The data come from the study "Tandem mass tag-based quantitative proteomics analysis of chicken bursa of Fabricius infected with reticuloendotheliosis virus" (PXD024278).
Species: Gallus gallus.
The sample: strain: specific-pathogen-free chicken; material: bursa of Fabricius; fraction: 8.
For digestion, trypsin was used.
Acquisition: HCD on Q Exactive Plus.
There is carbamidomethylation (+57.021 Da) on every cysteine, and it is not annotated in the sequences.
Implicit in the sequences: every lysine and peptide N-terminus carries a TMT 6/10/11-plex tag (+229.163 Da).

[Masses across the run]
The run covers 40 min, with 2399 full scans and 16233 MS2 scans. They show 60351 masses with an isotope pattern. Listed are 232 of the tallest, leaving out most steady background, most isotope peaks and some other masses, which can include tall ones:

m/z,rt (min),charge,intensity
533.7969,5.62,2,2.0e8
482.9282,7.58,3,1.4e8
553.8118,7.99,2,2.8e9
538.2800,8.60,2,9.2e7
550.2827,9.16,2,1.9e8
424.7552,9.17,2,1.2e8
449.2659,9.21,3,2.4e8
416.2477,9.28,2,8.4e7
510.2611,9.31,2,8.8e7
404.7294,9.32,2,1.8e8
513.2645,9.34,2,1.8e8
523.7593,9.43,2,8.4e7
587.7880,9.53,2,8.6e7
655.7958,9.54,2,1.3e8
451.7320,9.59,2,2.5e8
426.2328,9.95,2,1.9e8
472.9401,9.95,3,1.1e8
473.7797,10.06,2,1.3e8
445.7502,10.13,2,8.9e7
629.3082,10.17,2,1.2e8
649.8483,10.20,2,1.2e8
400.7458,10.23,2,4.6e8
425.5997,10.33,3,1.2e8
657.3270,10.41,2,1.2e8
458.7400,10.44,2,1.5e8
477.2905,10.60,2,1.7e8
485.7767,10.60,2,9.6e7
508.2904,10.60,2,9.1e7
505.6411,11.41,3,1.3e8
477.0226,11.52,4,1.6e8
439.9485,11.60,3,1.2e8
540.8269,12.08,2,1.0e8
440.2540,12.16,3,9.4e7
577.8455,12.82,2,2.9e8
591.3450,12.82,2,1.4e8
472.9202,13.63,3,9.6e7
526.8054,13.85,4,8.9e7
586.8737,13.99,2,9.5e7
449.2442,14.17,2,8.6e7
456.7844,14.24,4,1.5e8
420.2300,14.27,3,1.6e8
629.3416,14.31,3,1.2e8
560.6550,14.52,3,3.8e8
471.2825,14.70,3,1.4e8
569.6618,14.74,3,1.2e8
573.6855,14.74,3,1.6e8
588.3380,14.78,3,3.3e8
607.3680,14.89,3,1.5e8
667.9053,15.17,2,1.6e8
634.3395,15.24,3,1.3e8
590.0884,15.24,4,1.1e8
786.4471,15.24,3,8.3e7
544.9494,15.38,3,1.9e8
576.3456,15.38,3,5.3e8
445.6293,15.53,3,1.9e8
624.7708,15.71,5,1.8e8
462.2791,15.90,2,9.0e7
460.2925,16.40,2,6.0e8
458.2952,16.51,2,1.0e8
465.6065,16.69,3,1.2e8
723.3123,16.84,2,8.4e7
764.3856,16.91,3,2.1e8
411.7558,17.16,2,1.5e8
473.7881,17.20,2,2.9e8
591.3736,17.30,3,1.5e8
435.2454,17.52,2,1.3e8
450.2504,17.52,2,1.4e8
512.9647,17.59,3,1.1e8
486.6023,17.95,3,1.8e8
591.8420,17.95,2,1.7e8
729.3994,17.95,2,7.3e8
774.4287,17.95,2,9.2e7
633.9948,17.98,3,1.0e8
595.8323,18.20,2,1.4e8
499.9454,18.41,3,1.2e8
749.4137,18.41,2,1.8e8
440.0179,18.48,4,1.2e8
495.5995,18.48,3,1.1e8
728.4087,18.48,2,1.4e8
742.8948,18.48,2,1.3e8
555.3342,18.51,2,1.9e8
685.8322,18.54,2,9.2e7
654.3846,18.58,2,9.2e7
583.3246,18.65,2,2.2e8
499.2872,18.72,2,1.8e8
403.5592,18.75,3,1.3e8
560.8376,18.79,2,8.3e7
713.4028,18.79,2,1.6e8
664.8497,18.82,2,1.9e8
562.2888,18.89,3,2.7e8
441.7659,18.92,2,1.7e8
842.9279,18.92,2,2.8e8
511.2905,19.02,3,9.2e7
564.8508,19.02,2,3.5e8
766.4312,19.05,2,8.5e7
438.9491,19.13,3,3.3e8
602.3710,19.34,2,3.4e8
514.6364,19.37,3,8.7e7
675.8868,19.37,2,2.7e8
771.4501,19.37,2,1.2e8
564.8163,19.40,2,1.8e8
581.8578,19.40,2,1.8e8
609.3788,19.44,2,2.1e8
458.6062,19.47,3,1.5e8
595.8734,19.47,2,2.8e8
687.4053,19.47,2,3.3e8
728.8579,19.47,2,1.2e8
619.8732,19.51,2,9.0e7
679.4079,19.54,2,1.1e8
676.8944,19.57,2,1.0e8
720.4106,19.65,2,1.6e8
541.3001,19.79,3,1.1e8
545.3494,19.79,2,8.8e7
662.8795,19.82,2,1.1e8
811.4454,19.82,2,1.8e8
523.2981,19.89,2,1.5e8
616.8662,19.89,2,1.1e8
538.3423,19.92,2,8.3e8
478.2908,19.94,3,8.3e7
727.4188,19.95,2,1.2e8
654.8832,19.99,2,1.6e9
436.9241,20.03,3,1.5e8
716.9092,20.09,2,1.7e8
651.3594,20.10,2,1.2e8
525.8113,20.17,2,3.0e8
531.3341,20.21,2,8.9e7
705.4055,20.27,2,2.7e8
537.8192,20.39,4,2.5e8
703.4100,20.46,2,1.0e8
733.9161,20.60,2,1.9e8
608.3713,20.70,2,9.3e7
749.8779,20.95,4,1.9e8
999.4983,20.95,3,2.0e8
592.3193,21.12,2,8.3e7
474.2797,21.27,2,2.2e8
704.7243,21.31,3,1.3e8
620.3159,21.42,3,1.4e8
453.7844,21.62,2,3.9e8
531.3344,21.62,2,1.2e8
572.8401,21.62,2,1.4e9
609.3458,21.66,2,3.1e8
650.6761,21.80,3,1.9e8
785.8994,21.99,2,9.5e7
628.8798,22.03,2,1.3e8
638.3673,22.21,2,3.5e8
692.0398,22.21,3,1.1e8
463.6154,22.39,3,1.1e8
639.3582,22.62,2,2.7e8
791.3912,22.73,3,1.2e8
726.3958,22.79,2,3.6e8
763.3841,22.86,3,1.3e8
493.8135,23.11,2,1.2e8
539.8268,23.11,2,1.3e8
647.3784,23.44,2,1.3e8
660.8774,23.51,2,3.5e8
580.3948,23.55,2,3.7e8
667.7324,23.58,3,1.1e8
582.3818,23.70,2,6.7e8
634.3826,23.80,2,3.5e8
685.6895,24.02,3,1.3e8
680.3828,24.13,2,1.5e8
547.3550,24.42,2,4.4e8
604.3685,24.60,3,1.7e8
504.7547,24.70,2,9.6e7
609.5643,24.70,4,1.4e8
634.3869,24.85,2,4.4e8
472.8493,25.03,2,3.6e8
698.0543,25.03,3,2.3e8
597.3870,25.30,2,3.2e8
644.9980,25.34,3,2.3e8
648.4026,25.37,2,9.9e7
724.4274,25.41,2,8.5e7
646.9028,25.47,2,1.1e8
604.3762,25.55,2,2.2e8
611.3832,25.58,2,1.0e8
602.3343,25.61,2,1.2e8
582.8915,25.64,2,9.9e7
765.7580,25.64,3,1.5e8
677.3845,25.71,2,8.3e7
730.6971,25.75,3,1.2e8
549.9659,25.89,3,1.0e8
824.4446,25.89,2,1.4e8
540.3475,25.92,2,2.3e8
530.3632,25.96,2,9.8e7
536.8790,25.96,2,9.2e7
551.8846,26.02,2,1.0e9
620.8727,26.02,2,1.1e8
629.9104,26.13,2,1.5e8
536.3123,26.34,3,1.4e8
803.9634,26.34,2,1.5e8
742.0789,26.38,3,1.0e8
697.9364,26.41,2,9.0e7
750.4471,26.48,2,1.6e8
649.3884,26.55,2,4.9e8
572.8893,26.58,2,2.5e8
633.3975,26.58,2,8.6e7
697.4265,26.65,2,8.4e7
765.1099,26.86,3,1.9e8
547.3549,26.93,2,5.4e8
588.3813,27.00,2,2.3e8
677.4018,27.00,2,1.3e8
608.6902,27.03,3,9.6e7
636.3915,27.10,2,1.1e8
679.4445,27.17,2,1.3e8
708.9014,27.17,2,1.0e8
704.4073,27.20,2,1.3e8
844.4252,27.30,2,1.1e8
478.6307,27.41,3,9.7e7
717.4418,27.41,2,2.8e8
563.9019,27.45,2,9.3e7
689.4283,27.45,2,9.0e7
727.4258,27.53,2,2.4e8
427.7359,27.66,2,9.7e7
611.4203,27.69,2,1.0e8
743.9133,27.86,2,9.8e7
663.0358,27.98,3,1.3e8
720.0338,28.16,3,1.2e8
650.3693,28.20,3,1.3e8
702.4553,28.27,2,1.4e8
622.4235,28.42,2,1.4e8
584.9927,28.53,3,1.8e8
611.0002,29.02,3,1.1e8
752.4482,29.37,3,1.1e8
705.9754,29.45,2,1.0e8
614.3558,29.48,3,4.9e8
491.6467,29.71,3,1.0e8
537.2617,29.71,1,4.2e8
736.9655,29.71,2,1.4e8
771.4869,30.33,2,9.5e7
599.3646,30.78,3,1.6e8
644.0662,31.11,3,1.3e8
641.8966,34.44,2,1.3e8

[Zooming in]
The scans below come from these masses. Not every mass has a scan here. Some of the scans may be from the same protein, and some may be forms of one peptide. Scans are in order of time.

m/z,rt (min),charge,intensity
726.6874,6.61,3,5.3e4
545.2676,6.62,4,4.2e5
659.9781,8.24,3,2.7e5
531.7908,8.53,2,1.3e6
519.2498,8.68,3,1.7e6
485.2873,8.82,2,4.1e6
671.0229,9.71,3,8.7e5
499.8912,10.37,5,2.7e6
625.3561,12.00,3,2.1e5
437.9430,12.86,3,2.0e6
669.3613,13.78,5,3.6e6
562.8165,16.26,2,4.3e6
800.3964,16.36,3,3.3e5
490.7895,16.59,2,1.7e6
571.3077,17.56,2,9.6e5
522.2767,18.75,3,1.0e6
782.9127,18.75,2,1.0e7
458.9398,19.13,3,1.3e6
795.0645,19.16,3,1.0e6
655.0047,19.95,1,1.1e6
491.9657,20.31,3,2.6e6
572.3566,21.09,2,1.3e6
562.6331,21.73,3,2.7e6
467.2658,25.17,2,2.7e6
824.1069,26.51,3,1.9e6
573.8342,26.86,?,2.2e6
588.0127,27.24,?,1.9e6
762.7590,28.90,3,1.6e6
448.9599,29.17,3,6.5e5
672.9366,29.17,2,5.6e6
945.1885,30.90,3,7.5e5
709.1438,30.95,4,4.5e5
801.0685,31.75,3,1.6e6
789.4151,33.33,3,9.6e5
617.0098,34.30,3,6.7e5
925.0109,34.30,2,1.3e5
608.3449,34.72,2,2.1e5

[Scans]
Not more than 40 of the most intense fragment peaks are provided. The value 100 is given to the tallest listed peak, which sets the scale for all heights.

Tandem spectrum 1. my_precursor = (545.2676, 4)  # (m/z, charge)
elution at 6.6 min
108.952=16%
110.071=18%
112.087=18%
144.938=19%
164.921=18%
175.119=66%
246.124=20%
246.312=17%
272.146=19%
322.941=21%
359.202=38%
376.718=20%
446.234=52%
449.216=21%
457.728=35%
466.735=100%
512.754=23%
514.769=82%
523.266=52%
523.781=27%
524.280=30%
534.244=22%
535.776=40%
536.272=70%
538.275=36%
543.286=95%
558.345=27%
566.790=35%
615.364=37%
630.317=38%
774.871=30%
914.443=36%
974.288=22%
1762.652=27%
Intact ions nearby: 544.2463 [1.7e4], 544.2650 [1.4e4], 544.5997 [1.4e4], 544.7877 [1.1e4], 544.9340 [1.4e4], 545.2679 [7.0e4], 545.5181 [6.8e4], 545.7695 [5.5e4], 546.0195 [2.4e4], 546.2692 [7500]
Putative IDs: {"QSLGHGQ(+0.98)HGSGSGQSPSPSR": "highly likely"}
What each peak is: immonium H (110.071), immonium R-NH3 (112.087), y1 (175.119), y5^2 (272.146), y3 (359.202), b5^2 (376.718), y4 (446.234), b8^2 (538.275), y5 (543.286), b3 (558.345), b9^2 (566.790), b4 (615.364), y6 (630.317), b14^2 (774.871)

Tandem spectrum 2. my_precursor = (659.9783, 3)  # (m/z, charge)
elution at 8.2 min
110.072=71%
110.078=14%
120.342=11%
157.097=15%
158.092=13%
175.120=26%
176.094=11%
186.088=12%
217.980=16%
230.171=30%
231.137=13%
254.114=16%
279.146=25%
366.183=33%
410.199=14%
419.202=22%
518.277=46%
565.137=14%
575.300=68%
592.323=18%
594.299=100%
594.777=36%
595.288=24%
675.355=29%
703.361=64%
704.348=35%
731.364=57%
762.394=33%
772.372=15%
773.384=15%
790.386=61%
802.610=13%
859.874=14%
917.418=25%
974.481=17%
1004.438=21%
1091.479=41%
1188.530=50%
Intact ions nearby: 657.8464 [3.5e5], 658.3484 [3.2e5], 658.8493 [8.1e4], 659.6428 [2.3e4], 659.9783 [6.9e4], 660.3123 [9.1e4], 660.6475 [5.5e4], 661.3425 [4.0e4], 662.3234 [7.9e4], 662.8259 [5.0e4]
Putative IDs: {"GSGSGQSPSSGQ(+0.98)HGTGFGR": "almost certain"}
What each peak is: immonium H (110.072), y1-NH3 (158.092), y1 (175.120), int GQ (186.088), intact tag (230.171), y7^2 (366.183), y4-NH3 (419.202), b4 (518.277), b5 (575.300), y6 (594.299), y12^2 (594.777), b6 (703.361), y7 (731.364), a7 (762.394), b7-H2O (772.372), b7 (790.386), y9 (917.418), b9 (974.481), y10 (1004.438), y11 (1091.479), y12 (1188.530)

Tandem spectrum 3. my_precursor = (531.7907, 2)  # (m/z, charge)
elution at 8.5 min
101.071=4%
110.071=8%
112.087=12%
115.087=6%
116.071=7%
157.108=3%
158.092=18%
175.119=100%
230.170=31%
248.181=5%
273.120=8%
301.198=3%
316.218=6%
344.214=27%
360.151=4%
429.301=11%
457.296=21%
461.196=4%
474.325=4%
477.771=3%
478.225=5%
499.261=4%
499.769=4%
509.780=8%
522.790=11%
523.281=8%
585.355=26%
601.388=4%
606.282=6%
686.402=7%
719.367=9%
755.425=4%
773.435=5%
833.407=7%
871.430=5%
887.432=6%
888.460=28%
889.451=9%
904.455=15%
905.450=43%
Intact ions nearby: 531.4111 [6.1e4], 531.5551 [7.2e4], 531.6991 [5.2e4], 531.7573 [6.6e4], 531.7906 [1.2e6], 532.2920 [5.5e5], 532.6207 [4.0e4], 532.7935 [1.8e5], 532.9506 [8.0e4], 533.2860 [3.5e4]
Putative IDs: {"NIQTSDR": "almost certain"}
What each peak is: immonium Q (101.071), immonium R-NH3 (112.087), y1-H2O (157.108), y1-NH3 (158.092), y1 (175.119), intact tag (230.170), y2-NH3 (273.120), a1 (316.218), b1 (344.214), y3-NH3 (360.151), a2 (429.301), b2 (457.296), y4-NH3 (461.196), y4 (478.225), precursor-H2O^2 (522.790), precursor-NH3^2 (523.281), b3 (585.355), y5 (606.282), b4 (686.402), y6 (719.367), b5-H2O (755.425), b5 (773.435), b6-NH3 (871.430), b6 (888.460)

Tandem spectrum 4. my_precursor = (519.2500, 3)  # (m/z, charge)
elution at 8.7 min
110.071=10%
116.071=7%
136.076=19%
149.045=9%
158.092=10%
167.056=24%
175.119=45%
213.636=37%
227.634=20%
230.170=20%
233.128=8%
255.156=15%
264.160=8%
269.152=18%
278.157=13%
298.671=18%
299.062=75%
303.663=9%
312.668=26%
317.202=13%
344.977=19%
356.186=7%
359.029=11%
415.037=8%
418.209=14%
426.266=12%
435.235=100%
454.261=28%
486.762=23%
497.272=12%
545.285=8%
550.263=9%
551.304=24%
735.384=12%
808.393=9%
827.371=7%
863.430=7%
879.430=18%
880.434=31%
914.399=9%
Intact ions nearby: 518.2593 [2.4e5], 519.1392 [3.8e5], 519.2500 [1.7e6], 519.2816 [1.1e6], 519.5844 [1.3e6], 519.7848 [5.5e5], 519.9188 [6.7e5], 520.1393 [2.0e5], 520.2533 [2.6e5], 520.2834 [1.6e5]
Putative IDs: {"SHTSSNYDPYR": "almost certain"}
What each peak is: immonium H (110.071), immonium Y (136.076), y1-NH3 (158.092), y1 (175.119), b2^2 (227.634), intact tag (230.170), b3-H2O^2 (269.152), b3^2 (278.157), b4-H2O^2 (312.668), b1 (317.202), b5-H2O^2 (356.186), y3-NH3 (418.209), a2 (426.266), y3 (435.235), b2 (454.261), y4 (550.263), y6 (827.371), y7 (914.399)

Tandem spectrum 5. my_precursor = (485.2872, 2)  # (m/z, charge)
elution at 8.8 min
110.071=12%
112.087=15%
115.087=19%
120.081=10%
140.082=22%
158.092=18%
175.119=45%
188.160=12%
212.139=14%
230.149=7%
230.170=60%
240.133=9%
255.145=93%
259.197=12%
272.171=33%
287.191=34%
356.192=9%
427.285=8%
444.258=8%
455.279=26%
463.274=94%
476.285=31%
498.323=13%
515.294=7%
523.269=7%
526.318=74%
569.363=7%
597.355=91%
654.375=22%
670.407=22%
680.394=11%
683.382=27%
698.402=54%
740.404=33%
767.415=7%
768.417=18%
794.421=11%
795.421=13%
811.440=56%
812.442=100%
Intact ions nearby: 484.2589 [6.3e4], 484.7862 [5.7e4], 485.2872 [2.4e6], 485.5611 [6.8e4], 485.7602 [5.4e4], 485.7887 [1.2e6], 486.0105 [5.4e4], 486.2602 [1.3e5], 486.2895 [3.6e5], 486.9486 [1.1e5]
Putative IDs: {"GPAAATPR": "almost certain"}
What each peak is: immonium R-NH3 (112.087), y1-NH3 (158.092), y1 (175.119), intact tag (230.170), int PAA (240.133), y2-NH3 (255.145), a1 (259.197), y2 (272.171), b1 (287.191), y3-NH3 (356.192), a3 (427.285), y4 (444.258), b3 (455.279), precursor-H2O^2 (476.285), a4 (498.323), y5 (515.294), b4 (526.318), a5 (569.363), b5 (597.355), a6 (670.407), b6-H2O (680.394), y7 (683.382), b6 (698.402)

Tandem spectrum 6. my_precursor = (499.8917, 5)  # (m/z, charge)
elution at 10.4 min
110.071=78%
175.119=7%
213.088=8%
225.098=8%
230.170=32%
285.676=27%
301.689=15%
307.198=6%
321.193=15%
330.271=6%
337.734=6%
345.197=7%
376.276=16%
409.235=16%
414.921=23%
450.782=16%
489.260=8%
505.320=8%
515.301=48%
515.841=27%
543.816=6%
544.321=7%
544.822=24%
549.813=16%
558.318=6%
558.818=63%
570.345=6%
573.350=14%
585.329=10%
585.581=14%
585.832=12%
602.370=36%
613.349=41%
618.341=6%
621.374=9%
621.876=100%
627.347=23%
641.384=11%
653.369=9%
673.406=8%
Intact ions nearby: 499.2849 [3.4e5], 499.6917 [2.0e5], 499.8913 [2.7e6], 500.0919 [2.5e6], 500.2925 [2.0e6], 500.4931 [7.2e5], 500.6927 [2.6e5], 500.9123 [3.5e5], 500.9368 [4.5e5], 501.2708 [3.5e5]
Putative IDs: {"SKPEESHPDKAPEK": "almost certain"}
What each peak is: immonium H (110.071), int PD (213.088), int SH (225.098), intact tag (230.170), y3^2 (301.689), b2^2 (337.734), y1 (376.276), y7^3 (414.921), b4^2 (450.782), b9^3 (489.260), y2 (505.320), b5^2 (515.301), y5^2 (515.841), b6-H2O^2 (549.813), b6^2 (558.818), int PDK (570.345), y6^2 (573.350), y3 (602.370), b7-H2O^2 (618.341), y7^2 (621.876), b7^2 (627.347), int PDKA (641.384), y4 (673.406)

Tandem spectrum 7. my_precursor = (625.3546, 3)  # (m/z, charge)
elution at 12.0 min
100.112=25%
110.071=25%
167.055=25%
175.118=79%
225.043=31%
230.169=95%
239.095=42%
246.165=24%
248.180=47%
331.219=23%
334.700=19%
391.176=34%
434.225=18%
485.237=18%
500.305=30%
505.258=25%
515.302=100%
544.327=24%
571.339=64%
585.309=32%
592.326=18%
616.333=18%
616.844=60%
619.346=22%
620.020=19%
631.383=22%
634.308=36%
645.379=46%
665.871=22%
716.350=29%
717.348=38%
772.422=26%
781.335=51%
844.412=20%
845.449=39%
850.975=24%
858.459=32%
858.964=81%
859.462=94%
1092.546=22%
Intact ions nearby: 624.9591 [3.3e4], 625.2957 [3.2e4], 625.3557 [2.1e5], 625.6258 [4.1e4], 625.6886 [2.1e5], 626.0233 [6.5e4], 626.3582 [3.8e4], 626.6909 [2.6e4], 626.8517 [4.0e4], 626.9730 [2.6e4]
Putative IDs: {"TVNVSDSKPQGQR": "more likely than not"}
What each peak is: y1 (175.118), intact tag (230.169), b1 (331.219), y7^2 (515.302), b3 (544.327), y5 (585.309), y9^2 (616.333), precursor-H2O^3 (619.346), b8^2 (645.379), y10^2 (665.871), y12^2 (772.422), b6 (845.449)

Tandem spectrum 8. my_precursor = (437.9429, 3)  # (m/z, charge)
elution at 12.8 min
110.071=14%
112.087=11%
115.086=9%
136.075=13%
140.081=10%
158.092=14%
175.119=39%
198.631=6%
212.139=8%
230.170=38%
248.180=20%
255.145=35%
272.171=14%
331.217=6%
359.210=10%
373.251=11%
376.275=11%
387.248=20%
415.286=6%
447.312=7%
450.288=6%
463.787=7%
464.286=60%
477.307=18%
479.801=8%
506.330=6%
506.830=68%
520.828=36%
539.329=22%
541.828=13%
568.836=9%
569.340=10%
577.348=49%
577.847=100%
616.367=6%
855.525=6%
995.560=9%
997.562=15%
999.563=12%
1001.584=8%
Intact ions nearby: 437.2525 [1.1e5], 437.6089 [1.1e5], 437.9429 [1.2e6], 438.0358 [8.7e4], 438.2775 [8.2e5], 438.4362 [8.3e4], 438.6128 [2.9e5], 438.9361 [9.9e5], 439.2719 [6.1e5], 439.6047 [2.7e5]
Putative IDs: {"EGKPGIPR": "almost certain"}
What each peak is: immonium R-NH3 (112.087), y1-NH3 (158.092), y1 (175.119), intact tag (230.170), y2-NH3 (255.145), y2 (272.171), a1 (331.217), b1 (359.210), b3^2 (387.248), b5^2 (464.286), y7^2 (477.307), b6^2 (520.828), y5 (539.329)

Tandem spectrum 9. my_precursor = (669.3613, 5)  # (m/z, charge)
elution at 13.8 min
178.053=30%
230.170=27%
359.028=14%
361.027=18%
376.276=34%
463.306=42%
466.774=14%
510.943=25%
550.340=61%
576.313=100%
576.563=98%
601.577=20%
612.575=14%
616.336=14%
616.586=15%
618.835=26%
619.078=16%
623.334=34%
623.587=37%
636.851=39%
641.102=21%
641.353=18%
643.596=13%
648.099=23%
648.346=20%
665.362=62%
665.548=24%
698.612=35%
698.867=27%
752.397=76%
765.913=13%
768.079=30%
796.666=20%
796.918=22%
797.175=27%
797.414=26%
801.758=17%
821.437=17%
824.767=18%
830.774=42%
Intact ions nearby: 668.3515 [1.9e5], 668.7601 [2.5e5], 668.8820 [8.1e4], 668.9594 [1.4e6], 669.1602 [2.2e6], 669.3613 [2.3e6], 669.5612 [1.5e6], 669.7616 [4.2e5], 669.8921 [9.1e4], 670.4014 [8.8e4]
Putative IDs: {"KSEETRPEDMKPADTSVSDSSK with an M+2 precursor": "highly likely"}
What each peak is: intact tag (230.170), y1 (376.276), y2 (463.306), b4^2 (466.774), b9^3 (510.943), y3 (550.340), y4-NH3 (648.346), y4 (665.362), precursor-NH3^5 (665.548), y5 (752.397), b9^2 (765.913), b14^3 (768.079), b15^3 (801.758), b16^3 (830.774)

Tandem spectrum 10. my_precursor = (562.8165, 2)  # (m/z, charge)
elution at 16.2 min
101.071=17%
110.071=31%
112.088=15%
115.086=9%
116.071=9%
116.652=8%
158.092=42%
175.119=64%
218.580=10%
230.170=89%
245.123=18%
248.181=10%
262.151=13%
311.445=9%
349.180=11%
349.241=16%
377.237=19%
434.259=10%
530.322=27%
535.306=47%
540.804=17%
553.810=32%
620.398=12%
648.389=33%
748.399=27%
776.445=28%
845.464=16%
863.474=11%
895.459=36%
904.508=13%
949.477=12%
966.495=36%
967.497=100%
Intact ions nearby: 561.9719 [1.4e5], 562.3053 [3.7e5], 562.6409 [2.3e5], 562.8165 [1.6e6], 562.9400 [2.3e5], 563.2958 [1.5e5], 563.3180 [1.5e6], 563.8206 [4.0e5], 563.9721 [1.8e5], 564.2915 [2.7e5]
Putative IDs: {"FGTLQSSR": "almost certain"}
What each peak is: immonium Q (101.071), immonium R-NH3 (112.088), y1-NH3 (158.092), y1 (175.119), intact tag (230.170), y2-NH3 (245.123), y2 (262.151), y3 (349.180), a1 (349.241), b1 (377.237), b2 (434.259), b3 (535.306), precursor-H2O^2 (553.810), a4 (620.398), b4 (648.389), y7 (748.399), b5 (776.445), b6-H2O (845.464), b6 (863.474)

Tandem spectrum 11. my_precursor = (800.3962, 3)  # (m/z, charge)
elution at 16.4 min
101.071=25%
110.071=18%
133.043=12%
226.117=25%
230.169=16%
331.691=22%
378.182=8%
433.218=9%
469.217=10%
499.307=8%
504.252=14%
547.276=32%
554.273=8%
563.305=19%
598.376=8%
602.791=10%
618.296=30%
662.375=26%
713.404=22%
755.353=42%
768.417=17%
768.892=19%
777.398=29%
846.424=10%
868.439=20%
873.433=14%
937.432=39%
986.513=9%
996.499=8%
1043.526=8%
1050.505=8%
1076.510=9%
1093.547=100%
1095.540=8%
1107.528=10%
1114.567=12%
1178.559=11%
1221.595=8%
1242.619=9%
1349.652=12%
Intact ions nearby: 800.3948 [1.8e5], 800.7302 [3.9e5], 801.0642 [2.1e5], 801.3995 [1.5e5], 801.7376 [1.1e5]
Putative IDs: {"SM(+15.99)VVDCIGAQPQLHNAGSNR": "almost certain"}
What each peak is: immonium Q (101.071), immonium H (110.071), immonium C(cam) (133.043), int QP (226.117), intact tag (230.169), y7^2 (378.182), y4 (433.218), b3-CH4SO (499.307), y5 (504.252), y10^2 (547.276), b3 (563.305), b4-CH4SO (598.376), y11-NH3^2 (602.791), y6 (618.296), b4 (662.375), b5-CH4SO (713.404), y7 (755.353), b5 (777.398), y8 (868.439), b6-CH4SO (873.433), b6 (937.432), b7-CH4SO (986.513), y9 (996.499), b7 (1050.505), y10-NH3 (1076.510), y10 (1093.547), b8 (1107.528), b9-CH4SO (1114.567), b9 (1178.559), y11 (1221.595), y13 (1349.652)

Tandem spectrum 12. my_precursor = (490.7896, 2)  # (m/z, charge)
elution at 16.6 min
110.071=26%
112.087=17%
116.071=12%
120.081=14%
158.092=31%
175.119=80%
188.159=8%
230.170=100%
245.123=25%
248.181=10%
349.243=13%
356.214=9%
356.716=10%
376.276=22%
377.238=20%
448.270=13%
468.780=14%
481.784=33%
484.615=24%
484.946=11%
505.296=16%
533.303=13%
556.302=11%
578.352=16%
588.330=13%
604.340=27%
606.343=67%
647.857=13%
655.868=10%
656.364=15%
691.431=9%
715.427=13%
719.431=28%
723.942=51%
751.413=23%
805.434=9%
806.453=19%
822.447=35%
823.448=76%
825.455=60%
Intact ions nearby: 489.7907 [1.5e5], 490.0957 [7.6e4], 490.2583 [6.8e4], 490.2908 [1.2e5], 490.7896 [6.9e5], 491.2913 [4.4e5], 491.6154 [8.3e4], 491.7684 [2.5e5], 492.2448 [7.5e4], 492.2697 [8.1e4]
Putative IDs: {"FAGTLSR": "almost certain"}
What each peak is: immonium R-NH3 (112.087), immonium F (120.081), y1-NH3 (158.092), y1 (175.119), intact tag (230.170), y2-NH3 (245.123), a1 (349.243), b1 (377.238), b2 (448.270), precursor-H2O^2 (481.784), b3 (505.296), y5 (533.303), a4 (578.352), b4-H2O (588.330), y6 (604.340), b4 (606.343), a5 (691.431), b5 (719.431), b6 (806.453)

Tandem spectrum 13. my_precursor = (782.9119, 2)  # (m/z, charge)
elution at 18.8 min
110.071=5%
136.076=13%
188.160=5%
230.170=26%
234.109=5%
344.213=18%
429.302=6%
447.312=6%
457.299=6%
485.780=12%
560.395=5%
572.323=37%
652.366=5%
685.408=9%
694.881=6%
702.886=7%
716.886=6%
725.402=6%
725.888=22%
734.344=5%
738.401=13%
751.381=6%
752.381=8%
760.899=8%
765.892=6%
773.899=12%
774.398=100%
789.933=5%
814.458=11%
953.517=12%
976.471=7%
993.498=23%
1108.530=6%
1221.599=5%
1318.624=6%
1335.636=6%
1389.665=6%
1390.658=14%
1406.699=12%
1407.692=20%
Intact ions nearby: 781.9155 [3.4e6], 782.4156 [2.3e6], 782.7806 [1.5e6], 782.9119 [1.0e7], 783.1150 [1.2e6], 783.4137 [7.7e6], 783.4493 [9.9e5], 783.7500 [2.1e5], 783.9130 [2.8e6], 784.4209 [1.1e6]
Putative IDs: {"NLDIERPTYTN": "almost certain"}
What each peak is: immonium Y (136.076), intact tag (230.170), y2 (234.109), b1 (344.213), a2 (429.302), b2 (457.299), b6^2 (485.780), b3 (572.323), b4 (685.408), b10^2 (716.886), y6-NH3 (734.344), y6 (751.381), precursor-H2O^2 (773.899), precursor-NH3^2 (774.398), b5 (814.458), b6-NH3 (953.517), y8-NH3 (976.471), y8 (993.498), y9 (1108.530), y10 (1221.599)

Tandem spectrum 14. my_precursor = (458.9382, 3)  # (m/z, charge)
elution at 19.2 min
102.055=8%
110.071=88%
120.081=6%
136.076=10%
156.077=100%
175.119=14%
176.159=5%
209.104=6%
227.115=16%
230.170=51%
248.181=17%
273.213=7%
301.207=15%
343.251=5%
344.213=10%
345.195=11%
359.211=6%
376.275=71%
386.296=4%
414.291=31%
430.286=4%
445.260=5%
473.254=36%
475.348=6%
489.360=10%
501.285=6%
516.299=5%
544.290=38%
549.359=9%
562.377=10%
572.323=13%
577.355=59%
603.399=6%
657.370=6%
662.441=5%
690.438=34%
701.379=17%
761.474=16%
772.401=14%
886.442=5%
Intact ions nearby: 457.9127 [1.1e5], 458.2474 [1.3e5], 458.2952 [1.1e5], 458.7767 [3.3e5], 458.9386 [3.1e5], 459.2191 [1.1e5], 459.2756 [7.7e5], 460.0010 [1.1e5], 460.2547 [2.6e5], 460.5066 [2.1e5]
Putative IDs: {"NEALDNLK": "almost certain"}
What each peak is: immonium E (102.055), intact tag (230.170), b1 (344.213), y1 (376.275), a2 (445.260), b2 (473.254), y2 (489.360), y7^2 (516.299), b3 (544.290), y3 (603.399), b4 (657.370), b5 (772.401), b6 (886.442)

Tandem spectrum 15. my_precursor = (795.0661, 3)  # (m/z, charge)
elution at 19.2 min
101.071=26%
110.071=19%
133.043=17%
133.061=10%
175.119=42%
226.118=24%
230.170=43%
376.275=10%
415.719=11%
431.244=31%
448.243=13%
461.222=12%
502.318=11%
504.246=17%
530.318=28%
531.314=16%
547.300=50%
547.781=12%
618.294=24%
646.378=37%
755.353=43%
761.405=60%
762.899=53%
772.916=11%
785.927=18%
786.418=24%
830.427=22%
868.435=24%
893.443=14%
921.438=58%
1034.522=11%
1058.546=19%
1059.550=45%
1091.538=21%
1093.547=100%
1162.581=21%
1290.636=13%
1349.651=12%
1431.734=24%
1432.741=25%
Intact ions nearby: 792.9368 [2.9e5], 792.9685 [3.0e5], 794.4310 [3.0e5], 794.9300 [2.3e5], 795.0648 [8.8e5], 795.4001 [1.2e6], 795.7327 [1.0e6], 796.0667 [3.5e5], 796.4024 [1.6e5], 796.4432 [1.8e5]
Compared with scan 11, this peptide measures about 15.99 Da lighter. Recurring here: scan 11's y5, y6, y7, y8 and y10. Moved by the same mass: that scan's b4 to 646.378, b5 to 761.405, b6 to 921.438, b7 to 1034.522, b8 to 1091.538.
Putative IDs: {"SMVVDCIGAQPQLHNAGSNR": "almost certain"}
What each peak is: immonium Q (101.071), immonium H (110.071), immonium C(cam) (133.043), y1 (175.119), int QP (226.118), intact tag (230.170), b2 (448.243), y5 (504.246), y6 (618.294), b4 (646.378), y7 (755.353), b5 (761.405), y8 (868.435), a6 (893.443), b6 (921.438), b7 (1034.522), b8 (1091.538), y10 (1093.547), b9 (1162.581), b10 (1290.636)

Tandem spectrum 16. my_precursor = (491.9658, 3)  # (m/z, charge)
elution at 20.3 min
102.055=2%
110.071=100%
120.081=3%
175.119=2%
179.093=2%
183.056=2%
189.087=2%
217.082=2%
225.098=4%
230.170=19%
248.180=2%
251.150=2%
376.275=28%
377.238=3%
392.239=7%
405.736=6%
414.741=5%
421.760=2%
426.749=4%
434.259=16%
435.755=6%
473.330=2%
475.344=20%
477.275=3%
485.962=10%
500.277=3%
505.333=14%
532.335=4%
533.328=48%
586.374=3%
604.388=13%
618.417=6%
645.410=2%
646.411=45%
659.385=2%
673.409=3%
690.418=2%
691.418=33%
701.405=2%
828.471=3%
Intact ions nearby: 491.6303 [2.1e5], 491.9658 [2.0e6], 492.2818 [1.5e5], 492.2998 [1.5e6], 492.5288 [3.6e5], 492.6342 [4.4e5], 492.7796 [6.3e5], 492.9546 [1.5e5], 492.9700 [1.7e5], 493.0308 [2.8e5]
Putative IDs: {"FGVLHSEVK": "almost certain"}
What each peak is: immonium E (102.055), immonium H (110.071), immonium F (120.081), int SE-CO (189.087), int SE (217.082), int HS (225.098), intact tag (230.170), int LH (251.150), y1 (376.275), b1 (377.238), b5^2 (392.239), y5-H2O^2 (405.736), y5^2 (414.741), b6-H2O^2 (426.749), b2 (434.259), b6^2 (435.755), y2 (475.344), precursor-H2O^3 (485.962), b7^2 (500.277), a3 (505.333), b3 (533.328), y3-H2O (586.374), y3 (604.388), a4 (618.417), b4 (646.411), y4-H2O (673.409), y4 (691.418), y5 (828.471)

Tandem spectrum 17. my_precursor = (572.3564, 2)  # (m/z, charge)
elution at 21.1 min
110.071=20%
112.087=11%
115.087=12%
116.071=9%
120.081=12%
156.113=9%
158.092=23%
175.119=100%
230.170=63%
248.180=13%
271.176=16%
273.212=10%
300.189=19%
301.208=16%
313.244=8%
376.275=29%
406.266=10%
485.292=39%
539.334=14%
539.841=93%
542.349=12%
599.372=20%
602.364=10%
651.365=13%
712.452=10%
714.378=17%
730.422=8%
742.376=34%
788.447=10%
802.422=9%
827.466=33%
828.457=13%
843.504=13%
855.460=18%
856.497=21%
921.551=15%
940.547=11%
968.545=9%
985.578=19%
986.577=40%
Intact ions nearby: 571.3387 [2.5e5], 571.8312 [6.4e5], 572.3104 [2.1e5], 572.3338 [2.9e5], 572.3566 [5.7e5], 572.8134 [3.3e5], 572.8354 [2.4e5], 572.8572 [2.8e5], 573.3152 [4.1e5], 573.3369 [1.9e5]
Putative IDs: {"ALQGISGLR": "almost certain"}
What each peak is: immonium R-NH3 (112.087), y1-NH3 (158.092), y1 (175.119), intact tag (230.170), y2-NH3 (271.176), a1 (273.212), b1 (301.208), b3 (542.349), b4 (599.372), y6 (602.364), b5 (712.452), y7 (730.422), y8 (843.504), b7 (856.497)

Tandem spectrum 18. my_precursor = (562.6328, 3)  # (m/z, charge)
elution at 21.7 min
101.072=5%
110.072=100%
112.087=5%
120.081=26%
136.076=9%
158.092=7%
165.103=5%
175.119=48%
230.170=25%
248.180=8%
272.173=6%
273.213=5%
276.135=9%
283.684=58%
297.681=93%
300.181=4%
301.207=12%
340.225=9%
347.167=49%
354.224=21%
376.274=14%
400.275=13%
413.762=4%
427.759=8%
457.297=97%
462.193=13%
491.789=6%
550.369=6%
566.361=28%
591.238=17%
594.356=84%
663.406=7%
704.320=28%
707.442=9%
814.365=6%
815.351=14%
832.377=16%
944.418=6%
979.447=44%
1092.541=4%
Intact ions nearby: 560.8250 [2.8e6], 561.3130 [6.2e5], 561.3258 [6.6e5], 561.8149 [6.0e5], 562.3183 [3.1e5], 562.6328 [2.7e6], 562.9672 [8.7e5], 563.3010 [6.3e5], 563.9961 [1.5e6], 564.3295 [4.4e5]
Putative IDs: {"AVGHIFQLEDGDR": "almost certain"}
What each peak is: immonium Q (101.072), immonium H (110.072), immonium R-NH3 (112.087), immonium F (120.081), y1-NH3 (158.092), y1 (175.119), intact tag (230.170), a1 (273.213), int FQ (276.135), b4^2 (297.681), b1 (301.207), y3 (347.167), b5^2 (354.224), b2 (400.275), b6^2 (427.759), b3 (457.297), y4 (462.193), b7^2 (491.789), a4 (566.361), y5 (591.238), b4 (594.356), y6 (704.320), b5 (707.442), y7-H2O (814.365), y7-NH3 (815.351), y7 (832.377), y8 (979.447), y9 (1092.541)

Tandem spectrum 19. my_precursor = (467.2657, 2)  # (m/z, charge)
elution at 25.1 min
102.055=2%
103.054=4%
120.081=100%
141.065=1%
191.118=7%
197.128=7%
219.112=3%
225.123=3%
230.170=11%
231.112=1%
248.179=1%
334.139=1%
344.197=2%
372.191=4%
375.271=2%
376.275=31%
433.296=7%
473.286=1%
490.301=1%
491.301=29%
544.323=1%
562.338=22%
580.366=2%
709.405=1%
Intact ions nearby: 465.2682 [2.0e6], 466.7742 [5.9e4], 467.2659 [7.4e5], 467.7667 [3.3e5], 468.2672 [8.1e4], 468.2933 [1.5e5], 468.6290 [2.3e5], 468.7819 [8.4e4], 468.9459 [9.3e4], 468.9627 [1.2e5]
Putative IDs: unidentified

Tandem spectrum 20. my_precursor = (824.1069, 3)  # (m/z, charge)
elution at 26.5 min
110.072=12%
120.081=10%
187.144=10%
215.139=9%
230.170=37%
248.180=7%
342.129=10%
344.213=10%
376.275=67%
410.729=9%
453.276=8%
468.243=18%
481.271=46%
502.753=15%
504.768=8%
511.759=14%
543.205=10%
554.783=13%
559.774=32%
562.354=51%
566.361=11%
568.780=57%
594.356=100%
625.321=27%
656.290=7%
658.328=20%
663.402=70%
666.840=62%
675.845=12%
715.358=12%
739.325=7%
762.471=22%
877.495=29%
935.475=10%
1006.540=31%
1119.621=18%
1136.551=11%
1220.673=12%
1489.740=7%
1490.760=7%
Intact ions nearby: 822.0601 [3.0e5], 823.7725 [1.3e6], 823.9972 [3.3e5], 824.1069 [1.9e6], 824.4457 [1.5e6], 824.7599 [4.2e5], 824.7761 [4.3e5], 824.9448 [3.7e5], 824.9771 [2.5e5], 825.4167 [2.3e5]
Putative IDs: {"NHLPEDSNLTIEDVTWK with an M+1 precursor": "almost certain"}
What each peak is: immonium H (110.072), int LT-CO (187.144), int LT (215.139), intact tag (230.170), int PED (342.129), b1 (344.213), y1 (376.275), b5^2 (410.729), a2 (453.276), b6^2 (468.243), b2 (481.271), b7-H2O^2 (502.753), b7^2 (511.759), int PEDSN (543.205), b8-H2O^2 (559.774), y2 (562.354), a3 (566.361), b8^2 (568.780), b3 (594.356), b9^2 (625.321), int PEDSNL (656.290), y3 (663.402), b10-H2O^2 (666.840), b10^2 (675.845), y4 (762.471), y5 (877.495), b6 (935.475), y6 (1006.540), y7 (1119.621), b8 (1136.551), y8 (1220.673)

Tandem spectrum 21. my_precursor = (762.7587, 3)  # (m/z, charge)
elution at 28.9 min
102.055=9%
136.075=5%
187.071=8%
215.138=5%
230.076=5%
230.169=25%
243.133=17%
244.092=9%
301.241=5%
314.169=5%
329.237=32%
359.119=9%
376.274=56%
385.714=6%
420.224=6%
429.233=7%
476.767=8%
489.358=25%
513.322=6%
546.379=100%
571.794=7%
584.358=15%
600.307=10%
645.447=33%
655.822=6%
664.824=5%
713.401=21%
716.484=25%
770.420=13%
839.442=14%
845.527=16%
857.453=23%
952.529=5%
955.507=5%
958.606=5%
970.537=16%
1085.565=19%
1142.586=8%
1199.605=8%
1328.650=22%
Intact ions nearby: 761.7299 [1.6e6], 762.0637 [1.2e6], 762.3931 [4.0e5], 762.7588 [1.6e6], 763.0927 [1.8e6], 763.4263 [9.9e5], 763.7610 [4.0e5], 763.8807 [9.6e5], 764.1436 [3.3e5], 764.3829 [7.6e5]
Putative IDs: {"VPSAEGSLDGGELEAVGLK": "almost certain"}
What each peak is: immonium E (102.055), int EG (187.071), int EL-CO (215.138), int DGG (230.076), intact tag (230.169), int EL (243.133), int GGE (244.092), a1 (301.241), int LEA (314.169), b1 (329.237), int DGGE (359.119), y1 (376.274), y2 (489.358), b3 (513.322), y3 (546.379), b4 (584.358), y4 (645.447), b5 (713.401), y5 (716.484), b6 (770.420), b7-H2O (839.442), y6 (845.527), b7 (857.453), b8-H2O (952.529), y7 (958.606), b8 (970.537), b9 (1085.565), b10 (1142.586), b11 (1199.605), b12 (1328.650)

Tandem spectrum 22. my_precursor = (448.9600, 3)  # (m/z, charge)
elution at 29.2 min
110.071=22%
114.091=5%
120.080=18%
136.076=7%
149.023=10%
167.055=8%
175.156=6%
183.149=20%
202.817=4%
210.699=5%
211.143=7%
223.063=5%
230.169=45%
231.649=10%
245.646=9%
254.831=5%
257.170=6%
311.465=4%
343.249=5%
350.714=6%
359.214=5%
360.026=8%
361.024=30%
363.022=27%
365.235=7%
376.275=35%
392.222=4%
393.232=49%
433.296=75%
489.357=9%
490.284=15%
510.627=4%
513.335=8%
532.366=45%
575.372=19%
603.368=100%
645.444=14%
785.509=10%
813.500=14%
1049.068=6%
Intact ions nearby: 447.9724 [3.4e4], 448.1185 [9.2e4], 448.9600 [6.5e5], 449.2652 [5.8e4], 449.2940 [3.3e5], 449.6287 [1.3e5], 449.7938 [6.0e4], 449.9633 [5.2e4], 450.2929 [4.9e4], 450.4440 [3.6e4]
Putative IDs: {"YPLPLVGK": "almost certain"}
What each peak is: immonium Y (136.076), int PL-CO (183.149), int PL (211.143), intact tag (230.169), a1 (365.235), y1 (376.275), b1 (393.232), y2 (433.296), b2 (490.284), y3 (532.366), a3 (575.372), b3 (603.368), y4 (645.444), a5 (785.509), b5 (813.500)

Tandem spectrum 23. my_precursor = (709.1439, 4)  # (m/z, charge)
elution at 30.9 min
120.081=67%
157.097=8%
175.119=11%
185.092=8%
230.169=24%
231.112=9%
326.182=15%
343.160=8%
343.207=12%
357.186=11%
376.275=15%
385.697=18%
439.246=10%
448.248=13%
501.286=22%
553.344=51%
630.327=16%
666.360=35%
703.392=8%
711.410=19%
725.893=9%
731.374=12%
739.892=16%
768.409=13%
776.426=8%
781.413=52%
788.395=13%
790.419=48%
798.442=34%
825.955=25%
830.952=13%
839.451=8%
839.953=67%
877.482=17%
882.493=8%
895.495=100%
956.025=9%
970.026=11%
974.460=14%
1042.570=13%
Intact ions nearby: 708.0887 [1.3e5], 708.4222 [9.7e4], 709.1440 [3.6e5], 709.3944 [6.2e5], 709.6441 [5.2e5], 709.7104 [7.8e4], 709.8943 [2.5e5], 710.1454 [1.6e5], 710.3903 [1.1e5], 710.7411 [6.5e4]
Putative IDs: {"GVDETGADKFTVLFPSGTPLPAR": "almost certain"}
What each peak is: immonium F (120.081), int PS-CO (157.097), y1 (175.119), int PS (185.092), intact tag (230.169), y3-NH3 (326.182), int PSGT (343.160), y3 (343.207), y9-H2O^2 (439.246), y9^2 (448.248), b3 (501.286), y5 (553.344), b4 (630.327), b9^2 (666.360), y7 (711.410), b5 (731.374), b10^2 (739.892), y8-NH3 (781.413), b6 (788.395), b11^2 (790.419), y8 (798.442), b12-H2O^2 (830.952), b12^2 (839.953), y9-H2O (877.482), y9 (895.495), b14^2 (970.026), b8 (974.460), y10 (1042.570)

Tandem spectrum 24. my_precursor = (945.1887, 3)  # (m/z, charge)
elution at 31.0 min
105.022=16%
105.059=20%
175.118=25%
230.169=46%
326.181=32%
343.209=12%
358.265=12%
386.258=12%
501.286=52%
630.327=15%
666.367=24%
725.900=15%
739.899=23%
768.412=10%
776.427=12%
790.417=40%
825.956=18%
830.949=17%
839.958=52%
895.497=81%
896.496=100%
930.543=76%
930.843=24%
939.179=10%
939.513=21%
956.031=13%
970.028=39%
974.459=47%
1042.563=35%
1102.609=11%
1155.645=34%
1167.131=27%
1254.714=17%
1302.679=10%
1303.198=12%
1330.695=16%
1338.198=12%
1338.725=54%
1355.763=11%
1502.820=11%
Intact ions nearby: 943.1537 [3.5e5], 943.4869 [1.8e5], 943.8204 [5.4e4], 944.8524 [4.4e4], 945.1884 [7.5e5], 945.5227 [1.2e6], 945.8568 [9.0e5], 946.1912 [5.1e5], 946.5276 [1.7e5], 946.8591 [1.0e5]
Same neutral mass as scan 23, at another charge and at about the same time. The peaks in common include scan 23's b10^2, b11^2, b12^2, b14^2, y1, y3, y9 and y10.
Putative IDs: {"GVDETGADKFTVLFPSGTPLPAR": "almost certain"}
What each peak is: y1 (175.118), intact tag (230.169), y3-NH3 (326.181), y3 (343.209), a2 (358.265), b2 (386.258), b3 (501.286), b4 (630.327), b9^2 (666.367), b10^2 (739.899), b11^2 (790.417), b12-H2O^2 (830.949), b12^2 (839.958), y9 (895.497), b13^2 (896.496), y15^2 (930.543), precursor-H2O^3 (939.179), precursor-NH3^3 (939.513), b14^2 (970.028), b8 (974.459), y10 (1042.563), y19^2 (1102.609), y11 (1155.645), y20^2 (1167.131), y12 (1254.714), y13-NH3 (1338.725), y13 (1355.763), y14 (1502.820)

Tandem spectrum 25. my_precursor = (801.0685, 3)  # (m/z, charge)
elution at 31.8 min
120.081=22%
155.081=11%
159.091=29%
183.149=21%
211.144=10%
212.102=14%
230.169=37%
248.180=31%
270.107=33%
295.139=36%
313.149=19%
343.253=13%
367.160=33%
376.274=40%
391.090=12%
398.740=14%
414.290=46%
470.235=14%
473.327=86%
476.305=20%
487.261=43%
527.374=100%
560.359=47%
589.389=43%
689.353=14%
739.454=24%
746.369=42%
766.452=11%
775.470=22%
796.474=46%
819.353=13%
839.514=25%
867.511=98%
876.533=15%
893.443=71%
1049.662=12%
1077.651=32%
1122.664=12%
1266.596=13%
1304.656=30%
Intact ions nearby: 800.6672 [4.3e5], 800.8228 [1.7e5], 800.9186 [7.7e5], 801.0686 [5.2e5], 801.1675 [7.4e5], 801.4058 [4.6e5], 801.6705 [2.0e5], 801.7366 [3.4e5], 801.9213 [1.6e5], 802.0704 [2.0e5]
Putative IDs: {"VFIWTCDDASGSSWSPK": "almost certain"}
What each peak is: immonium F (120.081), immonium W (159.091), intact tag (230.169), y1 (376.274), int CDD (391.090), y2 (473.327), b2 (476.305), y3 (560.359), b3 (589.389), b4 (775.470), b8 (1266.596)
Likely co-fragmented peptide: LALPDGAPLPPGDYSTTPGGTVFGTTPGGTR (4+), giving b2 (414.290), y5 (487.261), b3 (527.374), y7 (689.353), b5 (739.454), b6 (796.474), b7 (867.511), y9 (893.443), b9 (1077.651), y14 (1304.656)

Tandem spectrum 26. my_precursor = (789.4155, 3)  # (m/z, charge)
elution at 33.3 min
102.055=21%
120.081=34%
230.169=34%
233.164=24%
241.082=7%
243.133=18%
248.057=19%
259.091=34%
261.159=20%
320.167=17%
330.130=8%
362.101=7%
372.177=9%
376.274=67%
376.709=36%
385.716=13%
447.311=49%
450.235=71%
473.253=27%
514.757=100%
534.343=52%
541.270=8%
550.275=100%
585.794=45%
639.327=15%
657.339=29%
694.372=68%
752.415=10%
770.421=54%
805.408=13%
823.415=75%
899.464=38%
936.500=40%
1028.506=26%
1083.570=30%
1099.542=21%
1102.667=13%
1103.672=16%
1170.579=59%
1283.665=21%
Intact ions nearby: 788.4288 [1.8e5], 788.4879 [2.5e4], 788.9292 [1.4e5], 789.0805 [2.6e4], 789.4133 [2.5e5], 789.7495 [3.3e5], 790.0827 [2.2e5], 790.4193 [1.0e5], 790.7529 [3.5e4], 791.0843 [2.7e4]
Putative IDs: {"ENPSLEEAALFIECSAK": "almost certain"}
What each peak is: immonium E (102.055), immonium F (120.081), intact tag (230.169), int LF-CO (233.164), int EE-H2O (241.082), int LE (243.133), int EE (259.091), int LF (261.159), int EEA (330.130), int LEE (372.177), y1 (376.274), y2 (447.311), b2 (473.253), y3 (534.343), b4-H2O (639.327), b4 (657.339), y4 (694.372), b5-H2O (752.415), b5 (770.421), y5-H2O (805.408), y5 (823.415), b6 (899.464), y6 (936.500), b7 (1028.506), y7 (1083.570), b8 (1099.542), b9 (1170.579), b10 (1283.665)

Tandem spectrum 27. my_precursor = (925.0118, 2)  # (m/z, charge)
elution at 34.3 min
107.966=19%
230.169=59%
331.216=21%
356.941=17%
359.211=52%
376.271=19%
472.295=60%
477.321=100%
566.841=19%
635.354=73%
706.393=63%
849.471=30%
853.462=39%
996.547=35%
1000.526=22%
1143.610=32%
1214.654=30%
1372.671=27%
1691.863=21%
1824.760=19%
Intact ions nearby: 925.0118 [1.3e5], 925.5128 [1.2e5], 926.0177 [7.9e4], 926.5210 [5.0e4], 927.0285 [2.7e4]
Putative IDs: {"ELYAFFGSLDTK": "almost certain"}
What each peak is: intact tag (230.169), a1 (331.216), b1 (359.211), y1 (376.271), b2 (472.295), y2 (477.321), b3 (635.354), b4 (706.393), y6 (849.471), b5 (853.462), y7 (996.547), b6 (1000.526), y8 (1143.610), y9 (1214.654), b10 (1372.671)

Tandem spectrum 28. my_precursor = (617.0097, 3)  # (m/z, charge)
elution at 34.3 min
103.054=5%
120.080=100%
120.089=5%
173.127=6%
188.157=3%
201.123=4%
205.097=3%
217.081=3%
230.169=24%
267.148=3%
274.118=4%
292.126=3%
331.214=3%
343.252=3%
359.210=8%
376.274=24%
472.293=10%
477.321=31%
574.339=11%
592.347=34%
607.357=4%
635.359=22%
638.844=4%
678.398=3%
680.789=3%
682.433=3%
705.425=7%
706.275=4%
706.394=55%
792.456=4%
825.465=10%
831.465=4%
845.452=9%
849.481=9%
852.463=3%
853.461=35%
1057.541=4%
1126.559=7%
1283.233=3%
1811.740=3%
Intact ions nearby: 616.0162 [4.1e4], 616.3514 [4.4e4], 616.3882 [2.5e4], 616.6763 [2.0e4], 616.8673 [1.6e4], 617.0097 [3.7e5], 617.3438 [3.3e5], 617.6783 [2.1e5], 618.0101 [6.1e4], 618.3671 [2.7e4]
Same neutral mass as scan 27, in a different charge state and at about the same time. Recurring here: that scan's b1, b2, b3, b4, b5, y1, y2 and y6.
Putative IDs: {"ELYAFFGSLDTK": "almost certain"}
What each peak is: immonium F (120.080), int SL-CO (173.127), int SL (201.123), int FG (205.097), int DT (217.081), intact tag (230.169), int FGS-H2O (274.118), int FGS (292.126), a1 (331.214), b1 (359.210), y1 (376.274), b2 (472.293), y2 (477.321), y3-H2O (574.339), y3 (592.347), a3 (607.357), b3 (635.359), a4 (678.398), y4 (705.425), b4 (706.394), y5 (792.456), a5 (825.465), y6-H2O (831.465), y6 (849.481), b5 (853.461), b7 (1057.541), b8-H2O (1126.559)

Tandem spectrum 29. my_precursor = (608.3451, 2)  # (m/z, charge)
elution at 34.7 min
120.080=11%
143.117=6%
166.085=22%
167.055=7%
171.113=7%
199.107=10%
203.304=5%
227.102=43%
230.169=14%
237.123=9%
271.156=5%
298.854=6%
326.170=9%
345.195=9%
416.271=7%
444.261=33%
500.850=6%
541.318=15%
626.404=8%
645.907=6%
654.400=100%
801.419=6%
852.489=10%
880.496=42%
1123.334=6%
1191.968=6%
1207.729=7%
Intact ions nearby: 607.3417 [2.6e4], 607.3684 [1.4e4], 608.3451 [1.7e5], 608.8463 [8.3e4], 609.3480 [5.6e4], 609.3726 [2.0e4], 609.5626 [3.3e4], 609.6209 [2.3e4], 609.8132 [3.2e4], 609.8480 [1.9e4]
Putative IDs: {"DVPLPEVAF": "almost certain"}
What each peak is: immonium F (120.080), int VA-CO (143.117), y1 (166.085), int VA (171.113), int PE-CO (199.107), int PE (227.102), intact tag (230.169), y2 (237.123), int PEV (326.170), b1 (345.195), a2 (416.271), b2 (444.261), b3 (541.318), a4 (626.404), b4 (654.400), b6 (880.496)

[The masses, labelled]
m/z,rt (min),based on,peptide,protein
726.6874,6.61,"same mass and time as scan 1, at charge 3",QSLGHGQ(+0.98)HGSGSGQSPSPSR,"HRNR of Homo sapiens, a contaminant"
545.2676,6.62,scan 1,QSLGHGQ(+0.98)HGSGSGQSPSPSR,"HRNR of Homo sapiens, a contaminant"
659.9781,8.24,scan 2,GSGSGQSPSSGQ(+0.98)HGTGFGR,"HRNR of Homo sapiens, a contaminant"
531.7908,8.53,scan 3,NIQTSDR,AHNAK2
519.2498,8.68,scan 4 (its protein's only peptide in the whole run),SHTSSNYDPYR,CDK12 (rests on one peptide)
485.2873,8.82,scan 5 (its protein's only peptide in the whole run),GPAAATPR,CCDC137 (rests on one peptide)
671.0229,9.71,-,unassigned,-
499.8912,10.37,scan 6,SKPEESHPDKAPEK,AHNAK2
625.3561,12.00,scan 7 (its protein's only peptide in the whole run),TVNVSDSKPQGQR (uncertain),"Golgin subfamily B member 1-like (A0A8V1A498), if the peptide is right (rests on one peptide)"
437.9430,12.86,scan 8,EGKPGIPR,PLCL2
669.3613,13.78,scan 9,KSEETRPEDMKPADTSVSDSSK with an M+2 precursor,AHNAK2
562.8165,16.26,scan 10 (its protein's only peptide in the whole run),FGTLQSSR,PDPR (rests on one peptide)
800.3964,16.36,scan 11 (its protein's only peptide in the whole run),SM(+15.99)VVDCIGAQPQLHNAGSNR,C17orf75 (rests on one peptide)
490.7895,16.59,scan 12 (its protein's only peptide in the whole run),FAGTLSR,RREB1 (rests on one peptide)
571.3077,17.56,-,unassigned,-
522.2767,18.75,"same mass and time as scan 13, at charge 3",NLDIERPTYTN,TUBA1A (or a close relative)
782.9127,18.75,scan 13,NLDIERPTYTN,TUBA1A (or a close relative)
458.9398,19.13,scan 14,NEALDNLK,PLCL2
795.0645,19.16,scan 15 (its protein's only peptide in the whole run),SMVVDCIGAQPQLHNAGSNR,C17orf75 (rests on one peptide)
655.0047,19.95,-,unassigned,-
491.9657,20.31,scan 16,FGVLHSEVK,AHNAK2
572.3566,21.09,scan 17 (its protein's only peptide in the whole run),ALQGISGLR,SPTLC1 (rests on one peptide)
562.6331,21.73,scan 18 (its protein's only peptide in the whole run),AVGHIFQLEDGDR,NAB2 (rests on one peptide)
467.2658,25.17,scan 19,unassigned,-
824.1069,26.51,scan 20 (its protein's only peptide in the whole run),NHLPEDSNLTIEDVTWK with an M+1 precursor,PDPR (rests on one peptide)
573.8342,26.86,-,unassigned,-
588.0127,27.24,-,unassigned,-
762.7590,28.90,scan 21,VPSAEGSLDGGELEAVGLK,AHNAK2
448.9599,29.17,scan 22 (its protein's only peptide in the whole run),YPLPLVGK,CYB5R2 (rests on one peptide)
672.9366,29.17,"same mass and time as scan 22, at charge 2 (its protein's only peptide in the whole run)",YPLPLVGK,CYB5R2 (rests on one peptide)
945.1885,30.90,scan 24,GVDETGADKFTVLFPSGTPLPAR,HSPA14
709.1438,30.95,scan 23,GVDETGADKFTVLFPSGTPLPAR,HSPA14
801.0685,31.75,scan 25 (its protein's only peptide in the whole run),VFIWTCDDASGSSWSPK,SEC13 (rests on one peptide)
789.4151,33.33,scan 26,ENPSLEEAALFIECSAK,HSPA14
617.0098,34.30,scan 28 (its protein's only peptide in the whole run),ELYAFFGSLDTK,BABAM1 (rests on one peptide)
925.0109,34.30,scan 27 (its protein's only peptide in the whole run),ELYAFFGSLDTK,BABAM1 (rests on one peptide)
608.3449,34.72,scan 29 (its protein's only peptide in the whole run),DVPLPEVAF,COX4I1 (rests on one peptide)

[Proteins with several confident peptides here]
- Scans 1 and 2: 2 peptides of Hornerin (HRNR, Q86YZ3, Homo sapiens), a common contaminant. These scans cover residues 430-448 and 992-1011 of its 2850 residues.
- Scans 3, 6, 9, 16 and 21: 5 peptides of AHNAK nucleoprotein 2 (AHNAK2, A0A8V0ZIT5). These scans cover residues 252-258, 369-387, 6174-6182, 6477-6490 and 6555-6576 of its 6687 residues.
- Scans 8 and 14: 2 peptides of Phosphoinositide phospholipase C (PLCL2, A0A8V0XBN2). These scans cover residues 86-93 and 1069-1076 of its 1117 residues.
- Scans 10 and 20: 2 peptides of Pyruvate dehydrogenase phosphatase regulatory subunit, mitochondrial (PDPR, F1NG59). These scans cover residues 481-488 and 665-681 of its 940 residues.
- Scans 23, 24 and 26: 2 peptides of Heat shock protein family A (Hsp70) member 14 (HSPA14, A0A8V0XNV2). These scans cover residues 378-394 and 400-422 of its 505 residues.